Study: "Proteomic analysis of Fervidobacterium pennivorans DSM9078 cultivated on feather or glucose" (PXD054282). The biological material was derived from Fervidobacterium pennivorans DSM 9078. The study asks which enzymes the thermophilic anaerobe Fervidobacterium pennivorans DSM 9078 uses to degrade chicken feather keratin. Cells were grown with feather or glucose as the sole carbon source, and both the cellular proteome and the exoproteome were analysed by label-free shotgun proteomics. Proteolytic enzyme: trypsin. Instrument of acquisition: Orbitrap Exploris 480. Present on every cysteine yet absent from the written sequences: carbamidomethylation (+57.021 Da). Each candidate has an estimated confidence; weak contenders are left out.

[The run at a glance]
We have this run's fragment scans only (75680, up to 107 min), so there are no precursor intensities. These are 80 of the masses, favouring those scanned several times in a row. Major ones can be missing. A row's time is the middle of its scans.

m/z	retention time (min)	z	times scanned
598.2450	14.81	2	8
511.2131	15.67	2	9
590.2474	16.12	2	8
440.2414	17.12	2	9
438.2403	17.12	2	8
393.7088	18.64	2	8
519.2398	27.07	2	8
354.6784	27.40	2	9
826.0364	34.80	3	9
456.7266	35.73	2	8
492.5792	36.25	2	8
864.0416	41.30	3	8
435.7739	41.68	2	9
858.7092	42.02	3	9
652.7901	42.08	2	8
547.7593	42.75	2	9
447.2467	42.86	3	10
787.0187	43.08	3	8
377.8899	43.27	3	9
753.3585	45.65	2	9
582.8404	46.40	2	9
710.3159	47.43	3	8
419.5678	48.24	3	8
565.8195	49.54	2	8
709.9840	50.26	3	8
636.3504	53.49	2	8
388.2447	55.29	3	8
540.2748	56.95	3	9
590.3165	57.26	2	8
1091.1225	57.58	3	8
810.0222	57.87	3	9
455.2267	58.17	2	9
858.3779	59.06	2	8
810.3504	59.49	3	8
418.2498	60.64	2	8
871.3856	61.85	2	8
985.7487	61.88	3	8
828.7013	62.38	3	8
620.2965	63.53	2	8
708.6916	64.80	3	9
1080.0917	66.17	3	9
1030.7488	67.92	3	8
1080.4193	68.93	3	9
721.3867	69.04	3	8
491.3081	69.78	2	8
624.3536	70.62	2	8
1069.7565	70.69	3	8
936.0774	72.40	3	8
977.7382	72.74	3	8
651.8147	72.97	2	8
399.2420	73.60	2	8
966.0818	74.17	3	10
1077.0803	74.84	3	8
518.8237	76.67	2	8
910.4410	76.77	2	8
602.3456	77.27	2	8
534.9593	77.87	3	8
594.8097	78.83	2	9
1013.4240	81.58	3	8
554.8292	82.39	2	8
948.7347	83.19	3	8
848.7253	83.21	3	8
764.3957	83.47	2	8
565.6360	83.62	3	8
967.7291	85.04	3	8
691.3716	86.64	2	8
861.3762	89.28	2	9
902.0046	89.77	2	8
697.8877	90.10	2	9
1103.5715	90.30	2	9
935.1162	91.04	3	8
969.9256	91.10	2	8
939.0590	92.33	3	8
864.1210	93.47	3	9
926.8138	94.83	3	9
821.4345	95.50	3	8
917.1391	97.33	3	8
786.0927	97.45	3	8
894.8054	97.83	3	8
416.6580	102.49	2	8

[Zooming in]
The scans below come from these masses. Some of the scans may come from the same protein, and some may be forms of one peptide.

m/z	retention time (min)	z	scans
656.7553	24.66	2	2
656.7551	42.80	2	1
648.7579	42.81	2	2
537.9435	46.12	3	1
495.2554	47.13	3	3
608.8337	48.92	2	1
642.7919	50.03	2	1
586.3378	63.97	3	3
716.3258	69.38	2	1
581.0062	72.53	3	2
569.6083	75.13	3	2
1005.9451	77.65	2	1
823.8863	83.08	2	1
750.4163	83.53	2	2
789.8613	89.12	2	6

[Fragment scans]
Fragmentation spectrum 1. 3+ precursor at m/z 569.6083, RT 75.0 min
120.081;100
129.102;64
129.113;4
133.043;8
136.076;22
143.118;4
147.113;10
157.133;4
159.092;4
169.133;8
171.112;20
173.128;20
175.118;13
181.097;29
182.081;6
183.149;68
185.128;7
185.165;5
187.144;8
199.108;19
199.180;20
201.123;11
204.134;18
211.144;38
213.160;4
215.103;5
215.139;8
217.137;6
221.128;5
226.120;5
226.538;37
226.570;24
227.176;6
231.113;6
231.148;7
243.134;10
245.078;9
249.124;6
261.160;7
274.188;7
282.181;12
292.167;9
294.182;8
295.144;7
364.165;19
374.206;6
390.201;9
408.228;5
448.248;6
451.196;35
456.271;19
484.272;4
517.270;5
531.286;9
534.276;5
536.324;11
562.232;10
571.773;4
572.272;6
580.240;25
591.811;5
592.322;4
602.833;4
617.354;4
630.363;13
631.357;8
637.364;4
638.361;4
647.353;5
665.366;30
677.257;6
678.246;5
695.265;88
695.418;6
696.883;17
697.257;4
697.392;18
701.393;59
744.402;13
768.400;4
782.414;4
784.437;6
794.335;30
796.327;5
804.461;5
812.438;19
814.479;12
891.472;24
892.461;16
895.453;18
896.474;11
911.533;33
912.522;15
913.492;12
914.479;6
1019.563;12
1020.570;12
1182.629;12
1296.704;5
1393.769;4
Assigned peaks:
147.11 → y1 +K
204.13 → y2 +G
364.17 → y3 +C
451.20 → y4 +S
580.24 → y5 +E
695.27 → y6 +D
794.34 → y7 +V
536.32 → b4
665.37 → b5 +E
812.44 → b6 +F
129.10 → y1-H2O
562.23 → y5-H2O
677.26 → y6-H2O
678.25 → y6-NH3
647.35 → b5-H2O
784.44 → a6
390.20 → internal FLE
408.23 → internal FFL
120.08 → imm. F
133.04 → imm. C(cam)
Top candidate: KFFLEFTVDESCGK
Estimated probability: 0.99
From: NADH:ubiquinone oxidoreductase, NADH-binding (51 kD) subunit (Ferpe_1118, H9UCH6)

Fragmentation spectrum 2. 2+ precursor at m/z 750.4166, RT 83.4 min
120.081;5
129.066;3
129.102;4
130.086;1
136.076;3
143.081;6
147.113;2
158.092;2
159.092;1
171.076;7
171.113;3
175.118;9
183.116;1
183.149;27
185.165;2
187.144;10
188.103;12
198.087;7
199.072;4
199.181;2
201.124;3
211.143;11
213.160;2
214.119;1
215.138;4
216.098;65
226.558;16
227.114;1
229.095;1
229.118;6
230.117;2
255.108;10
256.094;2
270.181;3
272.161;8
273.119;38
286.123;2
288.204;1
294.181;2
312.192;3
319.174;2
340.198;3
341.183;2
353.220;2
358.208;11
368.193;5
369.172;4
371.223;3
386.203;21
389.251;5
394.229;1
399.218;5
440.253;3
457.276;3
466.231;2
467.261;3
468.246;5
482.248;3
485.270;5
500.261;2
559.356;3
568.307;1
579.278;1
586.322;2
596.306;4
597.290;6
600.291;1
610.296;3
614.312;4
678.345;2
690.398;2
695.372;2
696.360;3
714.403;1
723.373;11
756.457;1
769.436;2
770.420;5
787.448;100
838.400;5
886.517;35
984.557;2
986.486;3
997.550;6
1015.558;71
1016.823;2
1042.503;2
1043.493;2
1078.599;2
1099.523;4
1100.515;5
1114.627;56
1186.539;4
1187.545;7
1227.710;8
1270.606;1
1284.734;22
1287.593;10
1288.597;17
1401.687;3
Assigned peaks:
175.12 → y1 +R
288.20 → y2 +L
389.25 → y3 +T
559.36 → y5 +GI
690.40 → y6 +M
787.45 → y7 +P
394.23 → y7²⁺
886.52 → y8 +V
1015.56 → y9 +E
1114.63 → y10 +V
1227.71 → y11 +L
1284.73 → y12 +G
216.10 → b2 +NT
273.12 → b3 +G
386.20 → b4 +L
485.27 → b5 +V
614.31 → b6 +E
158.09 → y1-NH3
769.44 → y7-H2O
770.42 → y7-NH3
997.55 → y9-H2O
198.09 → b2-H2O
199.07 → b2-NH3
255.11 → b3-H2O
256.09 → b3-NH3
368.19 → b4-H2O
467.26 → b5-H2O
468.25 → b5-NH3
596.31 → b6-H2O
597.29 → b6-NH3
695.37 → b7-H2O
696.36 → b7-NH3
188.10 → a2
358.21 → a4
457.28 → a5
586.32 → a6
171.11 → internal GL
185.17 → internal LV-CO
187.14 → internal IT-CO
201.12 → internal VE-CO
213.16 → internal LV
215.14 → internal IT
229.12 → internal VE
270.18 → internal GLV
272.16 → internal TGL
286.12 → internal PMG
Top candidate: NTGLVEVPMGITLR
Estimated probability: 0.99
From: NADH:ubiquinone oxidoreductase, NADH-binding (51 kD) subunit (Ferpe_1118, H9UCH6)

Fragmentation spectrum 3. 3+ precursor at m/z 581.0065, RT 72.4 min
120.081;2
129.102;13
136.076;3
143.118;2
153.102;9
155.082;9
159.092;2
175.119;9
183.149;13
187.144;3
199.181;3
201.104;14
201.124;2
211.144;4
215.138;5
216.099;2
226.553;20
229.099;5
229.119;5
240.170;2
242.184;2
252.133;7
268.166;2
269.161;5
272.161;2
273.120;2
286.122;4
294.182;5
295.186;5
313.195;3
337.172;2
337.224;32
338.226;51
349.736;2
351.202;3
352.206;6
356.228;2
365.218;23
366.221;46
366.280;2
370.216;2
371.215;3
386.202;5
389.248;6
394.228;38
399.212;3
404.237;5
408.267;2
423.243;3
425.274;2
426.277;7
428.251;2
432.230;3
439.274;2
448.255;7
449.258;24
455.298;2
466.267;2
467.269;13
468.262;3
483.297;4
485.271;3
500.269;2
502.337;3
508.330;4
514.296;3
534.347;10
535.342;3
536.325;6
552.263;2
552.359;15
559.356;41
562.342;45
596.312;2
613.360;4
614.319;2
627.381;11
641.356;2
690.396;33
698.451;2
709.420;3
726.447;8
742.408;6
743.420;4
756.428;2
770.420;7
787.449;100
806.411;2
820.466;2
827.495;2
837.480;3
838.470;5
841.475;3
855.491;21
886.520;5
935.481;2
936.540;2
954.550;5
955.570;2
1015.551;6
Compared with scan 2, this peptide measures about 241.18 Da heavier. Recurring here: that scan's y1, y3, y5, y6, y7, y7²⁺, y8 and y9. Shifted by that mass: that scan's b3 to 514.30 (b5 here), b4 to 627.38 (b6 here), b5 to 726.45 (b7 here), b6 to 855.49 (b8 here).
Assigned peaks:
175.12 → y1 +R
389.25 → y3 +TL
502.34 → y4 +I
559.36 → y5 +G
690.40 → y6 +M
787.45 → y7 +P
394.23 → y7²⁺
886.52 → y8 +V
1015.55 → y9 +E
242.18 → b2 +IK
356.23 → b3 +N
514.30 → b5 +TG
627.38 → b6 +L
726.45 → b7 +V
855.49 → b8 +E
428.25 → b8²⁺
954.55 → b9 +V
770.42 → y7-NH3
709.42 → b7-NH3
837.48 → b8-H2O
838.47 → b8-NH3
936.54 → b9-H2O
698.45 → a7
827.50 → a8
272.16 → internal TGL
273.12 → internal NTG
286.12 → internal PMG
386.20 → internal NTGL
Top candidate: IKNTGLVEVPMGITLR
Estimated probability: 0.99
From: NADH:ubiquinone oxidoreductase, NADH-binding (51 kD) subunit (Ferpe_1118, H9UCH6)

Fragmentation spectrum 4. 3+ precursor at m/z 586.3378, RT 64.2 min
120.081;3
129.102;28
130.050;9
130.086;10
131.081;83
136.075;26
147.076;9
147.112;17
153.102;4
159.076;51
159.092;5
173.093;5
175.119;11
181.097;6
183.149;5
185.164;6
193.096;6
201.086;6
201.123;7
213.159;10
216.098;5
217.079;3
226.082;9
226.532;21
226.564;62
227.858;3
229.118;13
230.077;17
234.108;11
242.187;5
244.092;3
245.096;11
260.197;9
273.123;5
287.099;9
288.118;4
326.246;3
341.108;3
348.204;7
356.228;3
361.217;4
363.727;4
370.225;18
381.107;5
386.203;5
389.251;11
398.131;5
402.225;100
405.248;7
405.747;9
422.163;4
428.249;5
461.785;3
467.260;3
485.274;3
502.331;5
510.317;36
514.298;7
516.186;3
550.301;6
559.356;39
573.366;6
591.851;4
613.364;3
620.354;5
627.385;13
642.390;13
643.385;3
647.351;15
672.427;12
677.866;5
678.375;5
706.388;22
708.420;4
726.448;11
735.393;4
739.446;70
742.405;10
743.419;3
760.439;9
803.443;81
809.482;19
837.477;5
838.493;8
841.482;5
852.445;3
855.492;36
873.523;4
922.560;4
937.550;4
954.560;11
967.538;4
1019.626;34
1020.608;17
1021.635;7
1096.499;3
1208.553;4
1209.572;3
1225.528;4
Compared with scan 3, this peptide measures about 15.99 Da heavier. Shared peaks include scan 3's b7, b8, b8²⁺, b9, y1, y3, y4 and y5. Moved by the same mass, divided by the ion's charge: scan 3's y6 to 706.39, y7 to 803.44, y7²⁺ to 402.23.
Assigned peaks:
175.12 → y1 +R
389.25 → y3 +TL
502.33 → y4 +I
559.36 → y5 +G
706.39 → y6 +M[Oxidation]
803.44 → y7 +P
402.23 → y7²⁺
242.19 → b2 +IK
356.23 → b3 +N
514.30 → b5 +TG
627.39 → b6 +L
726.45 → b7 +V
363.73 → b7²⁺
855.49 → b8 +E
428.25 → b8²⁺
954.56 → b9 +V
735.39 → b14²⁺
642.39 → y6-CH4SO
739.45 → y7-CH4SO
370.23 → y7-CH4SO²⁺
837.48 → b8-H2O
386.20 → internal NTGL
Top candidate: IKNTGLVEVPM[Oxidation]GITLR
Estimated probability: 0.99
From: NADH:ubiquinone oxidoreductase, NADH-binding (51 kD) subunit (Ferpe_1118, H9UCH6)
Probably mixed in: SAENDGYPLHVAEIIK/3 at m/z 585.97, with y1 147.11, b2 159.08, y2 260.20, b3 288.12, y6 672.43, y7 809.48, y9 1019.63

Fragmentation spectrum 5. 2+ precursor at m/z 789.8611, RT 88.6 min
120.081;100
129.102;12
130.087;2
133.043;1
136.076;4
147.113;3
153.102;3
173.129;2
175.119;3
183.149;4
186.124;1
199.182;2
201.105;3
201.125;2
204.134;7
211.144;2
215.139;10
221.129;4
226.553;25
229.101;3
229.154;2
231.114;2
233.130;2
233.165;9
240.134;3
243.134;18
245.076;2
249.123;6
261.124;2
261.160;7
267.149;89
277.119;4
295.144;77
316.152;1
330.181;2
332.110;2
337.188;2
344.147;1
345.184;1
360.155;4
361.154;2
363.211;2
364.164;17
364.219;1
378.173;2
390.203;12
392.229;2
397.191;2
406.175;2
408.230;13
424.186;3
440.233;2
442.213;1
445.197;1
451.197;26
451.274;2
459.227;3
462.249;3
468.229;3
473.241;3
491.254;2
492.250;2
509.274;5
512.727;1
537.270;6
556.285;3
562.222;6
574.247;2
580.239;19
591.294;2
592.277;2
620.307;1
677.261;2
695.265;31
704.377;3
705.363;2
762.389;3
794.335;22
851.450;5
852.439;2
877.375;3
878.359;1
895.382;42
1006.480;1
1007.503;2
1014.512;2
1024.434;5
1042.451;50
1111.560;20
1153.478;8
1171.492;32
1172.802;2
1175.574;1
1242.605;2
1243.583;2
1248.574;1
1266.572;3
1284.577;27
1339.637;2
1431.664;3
Compared with scan 1, this peptide measures about 128.10 Da lighter. The peaks in common include scan 1's y1, y2, y3, y4, y5, y6 and y7. Moved by the same mass: scan 1's b4 to 408.23 (b3 here), b5 to 537.27 (b4 here).
Assigned peaks:
147.11 → y1 +K
204.13 → y2 +G
364.16 → y3 +C
451.20 → y4 +S
580.24 → y5 +E
695.27 → y6 +D
794.34 → y7 +V
895.38 → y8 +T
1042.45 → y9 +F
1171.49 → y10 +E
1284.58 → y11 +L
295.14 → b2 +FF
408.23 → b3 +L
537.27 → b4 +E
129.10 → y1-H2O
130.09 → y1-NH3
186.12 → y2-H2O
677.26 → y6-H2O
877.38 → y8-H2O
878.36 → y8-NH3
1024.43 → y9-H2O
512.73 → y9-H2O²⁺
1153.48 → y10-H2O
1266.57 → y11-H2O
267.15 → a2
509.27 → a4
173.13 → internal TV-CO
201.13 → internal TV
215.14 → internal LE-CO
221.13 → internal FT-CO
231.11 → internal FT-H2O
233.17 → internal FL-CO
243.13 → internal LE
245.08 → internal DE
249.12 → internal FT
261.16 → internal FL
277.12 → internal EF
316.15 → internal TVD
332.11 → internal DES
344.15 → internal VDE
390.20 → internal FLE
120.08 → imm. F
133.04 → imm. C(cam)
Top candidate: FFLEFTVDESCGK
Estimated probability: 0.99
From: NADH:ubiquinone oxidoreductase, NADH-binding (51 kD) subunit (Ferpe_1118, H9UCH6)

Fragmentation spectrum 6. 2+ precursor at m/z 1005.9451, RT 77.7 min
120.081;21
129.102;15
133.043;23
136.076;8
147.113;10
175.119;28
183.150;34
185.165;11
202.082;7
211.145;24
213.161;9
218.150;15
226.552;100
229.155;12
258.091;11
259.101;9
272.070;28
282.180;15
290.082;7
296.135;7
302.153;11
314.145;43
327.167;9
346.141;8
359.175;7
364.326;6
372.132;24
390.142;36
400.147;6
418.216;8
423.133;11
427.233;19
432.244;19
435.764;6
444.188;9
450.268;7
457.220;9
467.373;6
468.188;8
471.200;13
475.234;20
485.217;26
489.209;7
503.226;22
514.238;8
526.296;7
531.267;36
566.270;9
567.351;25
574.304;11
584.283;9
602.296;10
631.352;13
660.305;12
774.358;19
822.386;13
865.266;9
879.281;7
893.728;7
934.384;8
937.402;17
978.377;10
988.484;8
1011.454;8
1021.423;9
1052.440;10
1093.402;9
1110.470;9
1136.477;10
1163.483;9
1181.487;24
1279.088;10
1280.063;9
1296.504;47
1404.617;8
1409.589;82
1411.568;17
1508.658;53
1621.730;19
Assigned peaks:
147.11 → y1 +K
218.15 → y2 +A
432.24 → y4 +DV
822.39 → y7 +CMV
937.40 → y8 +D
1052.44 → y9 +D
1181.49 → y10 +E
1296.50 → y11 +D
1409.59 → y12 +L
1508.66 → y13 +V
1621.73 → y14 +I
202.08 → b3 +GSG
259.10 → b4 +G
390.14 → b5 +M
503.23 → b6 +I
602.30 → b7 +V
129.10 → y1-H2O
1163.48 → y10-H2O
372.13 → b5-H2O
485.22 → b6-H2O
584.28 → b7-H2O
475.23 → a6
574.30 → a7
302.15 → internal GMI
346.14 → internal MVD
359.18 → internal GGMI
133.04 → imm. C(cam)
Top candidate: GSGGMIVLDEDDCMVDVAK
Estimated probability: 0.99
From: NADH:ubiquinone oxidoreductase, NADH-binding (51 kD) subunit (Ferpe_1118, H9UCH6)

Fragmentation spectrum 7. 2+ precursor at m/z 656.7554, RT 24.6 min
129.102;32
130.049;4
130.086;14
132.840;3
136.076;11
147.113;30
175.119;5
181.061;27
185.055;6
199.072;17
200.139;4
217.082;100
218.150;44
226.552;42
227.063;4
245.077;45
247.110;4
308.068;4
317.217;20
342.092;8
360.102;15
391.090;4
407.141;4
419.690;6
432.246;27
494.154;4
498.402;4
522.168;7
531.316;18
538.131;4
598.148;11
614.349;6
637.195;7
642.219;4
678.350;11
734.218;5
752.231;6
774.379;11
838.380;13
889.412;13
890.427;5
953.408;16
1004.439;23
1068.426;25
Compared with scan 6, this peptide measures about 698.38 Da lighter. Shared peaks include scan 6's y1, y2 and y4.
Assigned peaks:
147.11 → y1 +K
218.15 → y2 +A
317.22 → y3 +V
432.25 → y4 +D
531.32 → y5 +V
678.35 → y6 +M[Oxidation]
838.38 → y7 +C
419.69 → y7²⁺
953.41 → y8 +D
1068.43 → y9 +D
245.08 → b2 +DE
360.10 → b3 +D
129.10 → y1-H2O
130.09 → y1-NH3
200.14 → y2-H2O
614.35 → y6-CH4SO
774.38 → y7-CH4SO
889.41 → y8-CH4SO
1004.44 → y9-CH4SO
227.06 → b2-H2O
342.09 → b3-H2O
217.08 → a2
247.11 → internal M[Oxidation]V
391.09 → internal DDC
407.14 → internal CM[Oxidation]V
522.17 → internal DCM[Oxidation]V
538.13 → internal DDCM[Oxidation]
Top candidate: DEDDCM[Oxidation]VDVAK
Estimated probability: 0.99
From: NADH:ubiquinone oxidoreductase, NADH-binding (51 kD) subunit (Ferpe_1118, H9UCH6)

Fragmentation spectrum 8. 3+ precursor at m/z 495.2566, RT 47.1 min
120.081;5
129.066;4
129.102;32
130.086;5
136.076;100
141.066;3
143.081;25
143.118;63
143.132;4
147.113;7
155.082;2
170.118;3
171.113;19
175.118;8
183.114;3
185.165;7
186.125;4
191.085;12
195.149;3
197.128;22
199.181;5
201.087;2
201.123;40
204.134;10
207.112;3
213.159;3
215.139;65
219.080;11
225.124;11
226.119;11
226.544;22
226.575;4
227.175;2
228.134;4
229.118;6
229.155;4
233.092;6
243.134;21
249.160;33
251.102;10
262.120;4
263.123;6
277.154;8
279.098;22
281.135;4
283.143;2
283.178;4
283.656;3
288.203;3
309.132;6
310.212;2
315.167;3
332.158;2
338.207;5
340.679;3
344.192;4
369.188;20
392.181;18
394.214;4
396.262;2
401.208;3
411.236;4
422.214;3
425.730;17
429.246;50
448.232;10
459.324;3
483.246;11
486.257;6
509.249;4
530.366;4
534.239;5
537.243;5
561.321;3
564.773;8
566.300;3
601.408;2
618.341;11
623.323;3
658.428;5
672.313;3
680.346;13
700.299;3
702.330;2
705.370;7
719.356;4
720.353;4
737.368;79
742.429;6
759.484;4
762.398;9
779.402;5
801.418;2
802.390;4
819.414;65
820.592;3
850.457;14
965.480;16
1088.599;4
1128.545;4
Assigned peaks:
147.11 → y1 +K
204.13 → y2 +G
429.25 → y4 +PQ
566.30 → y5 +H
283.66 → y5²⁺
623.32 → y6 +G
680.35 → y7 +G
340.68 → y7²⁺
737.37 → y8 +G
369.19 → y8²⁺
850.46 → y9 +I
425.73 → y9²⁺
965.48 → y10 +D
483.25 → y10²⁺
1128.55 → y11 +Y
564.77 → y11²⁺
243.13 → b2 +EL
129.10 → y1-H2O
130.09 → y1-NH3
186.13 → y2-H2O
315.17 → y3-NH3
411.24 → y4-H2O
225.12 → b2-H2O
338.21 → b3-H2O
215.14 → a2
143.12 → internal IG-CO
171.11 → internal IG
199.18 → internal LL-CO
201.12 → internal DI-CO
226.12 → internal PQ
227.18 → internal LL
228.13 → internal IGG
229.12 → internal DI
249.16 → internal LY-CO
251.10 → internal YD-CO
277.15 → internal LY
279.10 → internal YD
309.13 → internal GGGH
392.18 → internal LYD
136.08 → imm. Y
Top candidate: ELLYDIGGGHPQGK
Estimated probability: 0.99
From: NADH:ubiquinone oxidoreductase, NADH-binding (51 kD) subunit (Ferpe_1118, H9UCH6)

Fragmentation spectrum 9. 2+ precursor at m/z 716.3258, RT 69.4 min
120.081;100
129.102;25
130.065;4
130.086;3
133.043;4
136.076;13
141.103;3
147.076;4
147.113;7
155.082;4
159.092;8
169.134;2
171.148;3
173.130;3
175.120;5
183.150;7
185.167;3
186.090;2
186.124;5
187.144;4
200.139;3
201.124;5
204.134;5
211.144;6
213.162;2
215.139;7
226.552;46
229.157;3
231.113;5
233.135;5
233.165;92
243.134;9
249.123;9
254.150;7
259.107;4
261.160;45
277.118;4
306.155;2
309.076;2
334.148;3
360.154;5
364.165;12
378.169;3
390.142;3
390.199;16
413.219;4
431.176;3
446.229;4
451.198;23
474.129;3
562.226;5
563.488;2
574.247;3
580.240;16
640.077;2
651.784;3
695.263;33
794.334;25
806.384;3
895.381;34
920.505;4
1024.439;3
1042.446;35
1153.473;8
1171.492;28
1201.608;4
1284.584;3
Against scan 5, the neutral mass is about 147.07 Da lighter. Shared peaks include that scan's y4, y5, y6, y7, y8, y9, y10 and y11. Shifted by that mass: that scan's b3 to 261.16 (b2 here), b4 to 390.20 (b3 here).
Assigned peaks:
147.11 → y1 +K
204.13 → y2 +G
364.17 → y3 +C
451.20 → y4 +S
580.24 → y5 +E
695.26 → y6 +D
794.33 → y7 +V
895.38 → y8 +T
1042.45 → y9 +F
1171.49 → y10 +E
1284.58 → y11 +L
261.16 → b2 +FL
390.20 → b3 +E
129.10 → y1-H2O
130.09 → y1-NH3
186.12 → y2-H2O
562.23 → y5-H2O
1024.44 → y9-H2O
1153.47 → y10-H2O
233.17 → a2
173.13 → internal TV-CO
201.12 → internal TV
215.14 → internal LE-CO
231.11 → internal FT-H2O
243.13 → internal LE
249.12 → internal FT
259.11 → internal EF-H2O
277.12 → internal EF
360.15 → internal EFT-H2O
378.17 → internal EFT
431.18 → internal VDES
120.08 → imm. F
133.04 → imm. C(cam)
Top candidate: FLEFTVDESCGK
Estimated probability: 0.99
From: NADH:ubiquinone oxidoreductase, NADH-binding (51 kD) subunit (Ferpe_1118, H9UCH6)

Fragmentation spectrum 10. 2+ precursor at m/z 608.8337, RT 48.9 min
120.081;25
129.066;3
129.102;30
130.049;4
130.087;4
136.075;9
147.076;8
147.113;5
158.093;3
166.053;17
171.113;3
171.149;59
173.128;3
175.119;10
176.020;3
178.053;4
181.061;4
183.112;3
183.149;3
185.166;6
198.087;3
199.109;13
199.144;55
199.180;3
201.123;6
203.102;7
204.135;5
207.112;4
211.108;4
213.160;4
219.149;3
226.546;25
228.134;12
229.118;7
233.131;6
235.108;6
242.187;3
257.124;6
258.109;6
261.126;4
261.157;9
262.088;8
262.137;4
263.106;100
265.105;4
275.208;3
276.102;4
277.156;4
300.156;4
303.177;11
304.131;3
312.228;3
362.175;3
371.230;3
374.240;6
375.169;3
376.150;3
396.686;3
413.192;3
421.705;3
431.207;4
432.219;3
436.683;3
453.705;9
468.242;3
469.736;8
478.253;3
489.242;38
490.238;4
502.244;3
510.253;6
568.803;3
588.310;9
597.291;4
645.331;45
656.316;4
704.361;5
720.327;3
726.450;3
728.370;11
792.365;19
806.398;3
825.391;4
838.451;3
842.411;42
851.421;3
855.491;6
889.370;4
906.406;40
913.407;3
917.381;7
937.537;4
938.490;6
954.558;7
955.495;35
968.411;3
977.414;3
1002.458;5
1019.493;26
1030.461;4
Against scan 4, the neutral mass is about 540.34 Da lighter. Recurring here: scan 4's b2, b7, b8 and b9. Shifted by that mass: scan 4's y6 to 166.05 (y1 here), y7 to 263.11 (y2 here).
Assigned peaks:
166.05 → y1 +M[Oxidation]
263.11 → y2 +P
362.18 → y3 +V
242.19 → b2 +IK
726.45 → b7
855.49 → b8 +E
954.56 → b9 +V
199.11 → y2-CH4SO
937.54 → b9-NH3
Top candidate: IKNTGLVEVPM[Oxidation]
Estimated probability: 0.98
From: NADH:ubiquinone oxidoreductase, NADH-binding (51 kD) subunit (Ferpe_1118, H9UCH6)

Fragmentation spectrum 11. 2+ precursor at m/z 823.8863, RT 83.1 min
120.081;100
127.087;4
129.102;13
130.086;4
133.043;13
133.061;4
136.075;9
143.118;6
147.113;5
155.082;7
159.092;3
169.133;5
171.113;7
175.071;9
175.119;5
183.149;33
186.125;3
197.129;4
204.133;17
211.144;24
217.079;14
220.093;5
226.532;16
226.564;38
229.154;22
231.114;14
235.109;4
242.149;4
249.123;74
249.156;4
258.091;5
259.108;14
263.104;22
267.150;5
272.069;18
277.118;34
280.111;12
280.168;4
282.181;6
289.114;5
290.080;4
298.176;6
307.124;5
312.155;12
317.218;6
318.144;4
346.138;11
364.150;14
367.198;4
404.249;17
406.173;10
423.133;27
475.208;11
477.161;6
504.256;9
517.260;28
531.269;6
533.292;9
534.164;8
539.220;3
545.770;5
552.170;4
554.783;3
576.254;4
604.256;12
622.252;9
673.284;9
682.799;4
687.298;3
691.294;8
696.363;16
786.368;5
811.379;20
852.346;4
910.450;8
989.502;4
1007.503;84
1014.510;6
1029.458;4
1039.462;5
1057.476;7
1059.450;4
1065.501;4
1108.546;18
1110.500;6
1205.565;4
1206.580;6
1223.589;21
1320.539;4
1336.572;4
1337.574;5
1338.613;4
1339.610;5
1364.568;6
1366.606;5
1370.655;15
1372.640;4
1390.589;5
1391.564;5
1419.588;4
Assigned peaks:
147.11 → y1 +K
204.13 → y2 +G
317.22 → y3 +L
404.25 → y4 +S
533.29 → y5 +E
696.36 → y6 +Y
811.38 → y7 +D
910.45 → y8 +V
1007.50 → y9 +P
504.26 → y9²⁺
1108.55 → y10 +T
554.78 → y10²⁺
1223.59 → y11 +D
1370.66 → y12 +F
277.12 → b2 +EF
539.22 → b4 +FD
129.10 → y1-H2O
130.09 → y1-NH3
186.13 → y2-H2O
989.50 → y9-H2O
545.77 → y10-H2O²⁺
1205.57 → y11-H2O
259.11 → b2-H2O
406.17 → b3-H2O
622.25 → b5-H2O
249.12 → a2
143.12 → internal LG-CO
169.13 → internal PV-CO
171.11 → internal LG
197.13 → internal PV
235.11 → internal FD-CO
263.10 → internal FD
280.17 → internal TPV-H2O
298.18 → internal TPV
312.16 → internal PVD
346.14 → internal FDT-H2O
364.15 → internal FDT
691.29 → internal PVDYES
120.08 → imm. F
136.08 → imm. Y
Top candidate: EFFDTPVDYESLGK
Estimated probability: 0.99
From: NADH:ubiquinone oxidoreductase, NADH-binding (51 kD) subunit (Ferpe_1118, H9UCH6)

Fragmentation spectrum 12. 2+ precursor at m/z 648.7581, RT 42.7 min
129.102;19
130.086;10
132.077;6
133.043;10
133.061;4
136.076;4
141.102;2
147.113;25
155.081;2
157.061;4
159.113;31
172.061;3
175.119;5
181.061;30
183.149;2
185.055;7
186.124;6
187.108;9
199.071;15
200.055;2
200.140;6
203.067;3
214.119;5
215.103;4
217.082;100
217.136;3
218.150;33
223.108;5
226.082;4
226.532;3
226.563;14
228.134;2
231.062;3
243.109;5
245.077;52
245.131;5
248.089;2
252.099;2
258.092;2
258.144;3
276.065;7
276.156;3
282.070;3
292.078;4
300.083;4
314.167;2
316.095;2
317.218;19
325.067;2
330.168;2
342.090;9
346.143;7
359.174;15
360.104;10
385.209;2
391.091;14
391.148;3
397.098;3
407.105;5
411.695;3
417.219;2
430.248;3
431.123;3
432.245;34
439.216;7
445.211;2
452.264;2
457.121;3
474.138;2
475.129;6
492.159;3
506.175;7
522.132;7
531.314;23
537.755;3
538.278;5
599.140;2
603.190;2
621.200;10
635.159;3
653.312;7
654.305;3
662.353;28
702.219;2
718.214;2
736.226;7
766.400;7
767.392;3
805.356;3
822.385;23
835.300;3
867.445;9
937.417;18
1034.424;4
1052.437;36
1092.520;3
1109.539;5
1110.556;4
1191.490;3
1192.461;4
Relative to scan 7, the neutral mass is about 15.99 Da lighter. Recurring here: scan 7's b2, b3, y1, y2, y3, y4 and y5. Moved by the same mass, divided by the ion's charge: scan 7's y6 to 662.35, y7 to 822.39, y7²⁺ to 411.70, y8 to 937.42, y9 to 1052.44.
Assigned peaks:
147.11 → y1 +K
218.15 → y2 +A
317.22 → y3 +V
432.25 → y4 +D
531.31 → y5 +V
662.35 → y6 +M
822.39 → y7 +C
411.70 → y7²⁺
937.42 → y8 +D
1052.44 → y9 +D
245.08 → b2 +DE
360.10 → b3 +D
475.13 → b4 +D
635.16 → b5 +C
129.10 → y1-H2O
130.09 → y1-NH3
200.14 → y2-H2O
805.36 → y7-NH3
1034.42 → y9-H2O
342.09 → b3-H2O
457.12 → b4-H2O
217.08 → a2
187.11 → internal VD-CO
203.07 → internal DD-CO
215.10 → internal VD
231.06 → internal DD
276.07 → internal DC
292.08 → internal CM
346.14 → internal MVD
385.21 → internal VDVA
391.09 → internal DDC
391.15 → internal CMV
407.11 → internal DCM
445.21 → internal MVDV
506.18 → internal DCMV
522.13 → internal DDCM
133.04 → imm. C(cam)
Top candidate: DEDDCMVDVAK
Estimated probability: 0.99
From: NADH:ubiquinone oxidoreductase, NADH-binding (51 kD) subunit (Ferpe_1118, H9UCH6)

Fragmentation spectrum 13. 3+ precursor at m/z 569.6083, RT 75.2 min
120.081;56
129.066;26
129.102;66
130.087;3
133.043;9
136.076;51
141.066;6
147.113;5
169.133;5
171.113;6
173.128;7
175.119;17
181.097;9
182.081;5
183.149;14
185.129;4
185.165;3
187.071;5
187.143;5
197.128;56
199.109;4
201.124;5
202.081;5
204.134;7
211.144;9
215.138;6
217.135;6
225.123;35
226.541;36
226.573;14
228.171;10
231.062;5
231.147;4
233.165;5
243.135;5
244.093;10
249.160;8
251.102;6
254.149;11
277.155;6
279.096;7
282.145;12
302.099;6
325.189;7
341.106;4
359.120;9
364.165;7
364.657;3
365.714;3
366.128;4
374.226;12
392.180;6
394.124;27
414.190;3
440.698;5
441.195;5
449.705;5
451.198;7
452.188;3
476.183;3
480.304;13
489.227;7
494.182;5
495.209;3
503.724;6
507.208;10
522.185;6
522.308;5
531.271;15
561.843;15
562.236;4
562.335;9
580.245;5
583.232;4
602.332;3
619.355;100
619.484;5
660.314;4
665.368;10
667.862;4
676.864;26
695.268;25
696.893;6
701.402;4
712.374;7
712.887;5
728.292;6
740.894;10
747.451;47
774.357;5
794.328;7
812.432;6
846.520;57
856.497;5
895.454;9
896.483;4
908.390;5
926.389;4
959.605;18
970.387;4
The same precursor as scan 1 and at about the same time. Recurring here: that scan's b5, b6, y1, y2, y3, y4, y5 and y6.
Assigned peaks:
147.11 → y1 +K
204.13 → y2 +G
364.17 → y3 +C
451.20 → y4 +S
580.25 → y5 +E
695.27 → y6 +D
665.37 → b5
812.43 → b6 +F
129.10 → y1-H2O
130.09 → y1-NH3
120.08 → imm. F
133.04 → imm. C(cam)
Top candidate: KFFLEFTVDESCGK
Estimated probability: 0.90
From: NADH:ubiquinone oxidoreductase, NADH-binding (51 kD) subunit (Ferpe_1118, H9UCH6)

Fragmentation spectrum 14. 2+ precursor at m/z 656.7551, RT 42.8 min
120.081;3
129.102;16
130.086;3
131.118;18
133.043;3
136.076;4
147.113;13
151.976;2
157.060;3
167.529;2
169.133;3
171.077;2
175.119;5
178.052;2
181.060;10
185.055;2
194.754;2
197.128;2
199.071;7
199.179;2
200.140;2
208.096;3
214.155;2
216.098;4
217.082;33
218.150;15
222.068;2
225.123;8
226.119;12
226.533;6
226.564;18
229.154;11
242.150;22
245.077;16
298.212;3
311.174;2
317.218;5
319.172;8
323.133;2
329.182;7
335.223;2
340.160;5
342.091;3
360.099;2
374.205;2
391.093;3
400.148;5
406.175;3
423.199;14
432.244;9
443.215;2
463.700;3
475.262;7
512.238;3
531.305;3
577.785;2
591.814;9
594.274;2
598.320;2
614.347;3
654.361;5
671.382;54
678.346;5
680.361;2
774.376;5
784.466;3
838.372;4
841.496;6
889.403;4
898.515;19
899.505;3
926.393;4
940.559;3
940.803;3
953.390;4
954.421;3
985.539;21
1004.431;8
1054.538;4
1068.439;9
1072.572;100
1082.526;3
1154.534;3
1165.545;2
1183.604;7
The same precursor as scan 7, but 18 min later. Recurring here: that scan's y2, y3, y4, y5, y6, y7, y8 and y9.
Assigned peaks:
147.11 → y1 +K
218.15 → y2 +A
317.22 → y3 +V
432.24 → y4 +D
531.31 → y5 +V
678.35 → y6 +M[Oxidation]
838.37 → y7 +C
953.39 → y8 +D
1068.44 → y9 +D
245.08 → b2 +DE
360.10 → b3 +D
129.10 → y1-H2O
130.09 → y1-NH3
200.14 → y2-H2O
614.35 → y6-CH4SO
774.38 → y7-CH4SO
889.40 → y8-CH4SO
1004.43 → y9-CH4SO
342.09 → b3-H2O
217.08 → a2
133.04 → imm. C(cam)
Top candidate: DEDDCM[Oxidation]VDVAK
Estimated probability: 0.99
From: NADH:ubiquinone oxidoreductase, NADH-binding (51 kD) subunit (Ferpe_1118, H9UCH6)

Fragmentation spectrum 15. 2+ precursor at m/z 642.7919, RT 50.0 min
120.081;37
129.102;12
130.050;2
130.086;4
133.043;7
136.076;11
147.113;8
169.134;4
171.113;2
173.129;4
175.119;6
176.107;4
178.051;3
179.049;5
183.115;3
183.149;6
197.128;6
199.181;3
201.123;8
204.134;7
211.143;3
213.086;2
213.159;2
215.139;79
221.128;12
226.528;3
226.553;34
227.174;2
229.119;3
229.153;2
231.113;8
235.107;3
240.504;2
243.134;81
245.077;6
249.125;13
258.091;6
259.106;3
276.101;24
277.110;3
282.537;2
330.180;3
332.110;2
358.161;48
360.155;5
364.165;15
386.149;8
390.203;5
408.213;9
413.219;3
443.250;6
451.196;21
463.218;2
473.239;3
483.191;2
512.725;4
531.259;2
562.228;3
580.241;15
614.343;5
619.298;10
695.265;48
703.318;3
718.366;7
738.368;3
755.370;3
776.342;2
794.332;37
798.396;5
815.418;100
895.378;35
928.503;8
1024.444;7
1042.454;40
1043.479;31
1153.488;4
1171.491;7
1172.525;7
Against scan 9, this peptide measures about 147.07 Da lighter. The peaks in common include that scan's y3, y4, y5, y6, y7, y8, y9 and y10. Shifted by that mass: scan 9's b3 to 243.13 (b2 here).
Assigned peaks:
147.11 → y1 +K
204.13 → y2 +G
364.17 → y3 +C
451.20 → y4 +S
580.24 → y5 +E
695.27 → y6 +D
794.33 → y7 +V
895.38 → y8 +T
1042.45 → y9 +F
1171.49 → y10 +E
243.13 → b2 +LE
390.20 → b3 +F
129.10 → y1-H2O
130.09 → y1-NH3
562.23 → y5-H2O
1024.44 → y9-H2O
512.73 → y9-H2O²⁺
1153.49 → y10-H2O
473.24 → b4-H2O
215.14 → a2
173.13 → internal TV-CO
201.12 → internal TV
221.13 → internal FT-CO
231.11 → internal FT-H2O
245.08 → internal DE
249.13 → internal FT
332.11 → internal DES
463.22 → internal FTVD
120.08 → imm. F
133.04 → imm. C(cam)
Top candidate: LEFTVDESCGK
Estimated probability: 0.99
From: NADH:ubiquinone oxidoreductase, NADH-binding (51 kD) subunit (Ferpe_1118, H9UCH6)

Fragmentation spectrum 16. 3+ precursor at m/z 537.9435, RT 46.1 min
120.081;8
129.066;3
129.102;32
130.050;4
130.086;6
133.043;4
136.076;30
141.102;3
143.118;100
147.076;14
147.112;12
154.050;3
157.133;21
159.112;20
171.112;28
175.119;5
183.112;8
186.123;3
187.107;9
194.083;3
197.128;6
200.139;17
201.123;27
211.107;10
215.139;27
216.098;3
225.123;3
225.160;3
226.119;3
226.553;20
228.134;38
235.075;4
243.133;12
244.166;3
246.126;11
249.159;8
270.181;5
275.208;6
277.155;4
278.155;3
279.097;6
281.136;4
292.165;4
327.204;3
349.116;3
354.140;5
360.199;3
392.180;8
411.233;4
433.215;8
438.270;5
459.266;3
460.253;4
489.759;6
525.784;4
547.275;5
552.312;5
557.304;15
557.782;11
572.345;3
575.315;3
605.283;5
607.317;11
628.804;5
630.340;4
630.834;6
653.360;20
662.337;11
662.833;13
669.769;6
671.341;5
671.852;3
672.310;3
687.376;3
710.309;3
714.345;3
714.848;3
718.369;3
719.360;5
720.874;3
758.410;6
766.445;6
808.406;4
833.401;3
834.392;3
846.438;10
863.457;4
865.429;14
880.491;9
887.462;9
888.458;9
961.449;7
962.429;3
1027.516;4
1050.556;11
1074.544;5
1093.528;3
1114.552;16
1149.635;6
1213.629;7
Compared with scan 8, this peptide measures about 128.06 Da heavier. The peaks in common include that scan's b2. Moved by the same mass, divided by the ion's charge: that scan's y4 to 557.30 (y5 here), y7 to 808.41 (y8 here), y8 to 865.43 (y9 here), y8²⁺ to 433.22 (y9²⁺ here), y9²⁺ to 489.76 (y10²⁺ here).
Assigned peaks:
147.08 → y1 +Q
460.25 → y4 +QGK
557.30 → y5 +P
808.41 → y8 +GGH
865.43 → y9 +G
433.22 → y9²⁺
489.76 → y10²⁺ +I
1093.53 → y11 +D
547.28 → y11²⁺
628.80 → y12²⁺ +Y
243.13 → b2 +EL
129.07 → y1-H2O
130.05 → y1-NH3
225.12 → b2-H2O
215.14 → a2
136.08 → imm. Y
Top candidate: ELLYDIGGGHPQGKQ
Estimated probability: 0.98
From: NADH:ubiquinone oxidoreductase, NADH-binding (51 kD) subunit (Ferpe_1118, H9UCH6)

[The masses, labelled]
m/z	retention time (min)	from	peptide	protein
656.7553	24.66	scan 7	DEDDCM[Oxidation]VDVAK	NADH:ubiquinone oxidoreductase, NADH-binding (51 kD) subunit (H9UCH6)
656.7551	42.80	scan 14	DEDDCM[Oxidation]VDVAK	NADH:ubiquinone oxidoreductase, NADH-binding (51 kD) subunit (H9UCH6)
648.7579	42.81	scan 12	DEDDCMVDVAK	NADH:ubiquinone oxidoreductase, NADH-binding (51 kD) subunit (H9UCH6)
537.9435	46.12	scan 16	ELLYDIGGGHPQGKQ	NADH:ubiquinone oxidoreductase, NADH-binding (51 kD) subunit (H9UCH6)
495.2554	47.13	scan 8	ELLYDIGGGHPQGK	NADH:ubiquinone oxidoreductase, NADH-binding (51 kD) subunit (H9UCH6)
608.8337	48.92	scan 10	IKNTGLVEVPM[Oxidation]	NADH:ubiquinone oxidoreductase, NADH-binding (51 kD) subunit (H9UCH6)
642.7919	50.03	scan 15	LEFTVDESCGK	NADH:ubiquinone oxidoreductase, NADH-binding (51 kD) subunit (H9UCH6)
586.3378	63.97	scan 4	IKNTGLVEVPM[Oxidation]GITLR	NADH:ubiquinone oxidoreductase, NADH-binding (51 kD) subunit (H9UCH6)
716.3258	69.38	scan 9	FLEFTVDESCGK	NADH:ubiquinone oxidoreductase, NADH-binding (51 kD) subunit (H9UCH6)
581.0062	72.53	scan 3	IKNTGLVEVPMGITLR	NADH:ubiquinone oxidoreductase, NADH-binding (51 kD) subunit (H9UCH6)
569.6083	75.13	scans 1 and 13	KFFLEFTVDESCGK	NADH:ubiquinone oxidoreductase, NADH-binding (51 kD) subunit (H9UCH6)
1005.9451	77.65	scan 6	GSGGMIVLDEDDCMVDVAK	NADH:ubiquinone oxidoreductase, NADH-binding (51 kD) subunit (H9UCH6)
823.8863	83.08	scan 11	EFFDTPVDYESLGK	NADH:ubiquinone oxidoreductase, NADH-binding (51 kD) subunit (H9UCH6)
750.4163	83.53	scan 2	NTGLVEVPMGITLR	NADH:ubiquinone oxidoreductase, NADH-binding (51 kD) subunit (H9UCH6)
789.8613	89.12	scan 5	FFLEFTVDESCGK	NADH:ubiquinone oxidoreductase, NADH-binding (51 kD) subunit (H9UCH6)

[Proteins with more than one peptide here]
- Scans 1, 2, 3, 4, 5, 6, 7, 8, 9, 10, 11, 12, 13, 14, 15 and 16: 12 peptides of NADH:ubiquinone oxidoreductase, NADH-binding (51 kD) subunit (Ferpe_1118, H9UCH6). These scans cover residues 362-392, 409-422 and 428-459 of its 609 residues.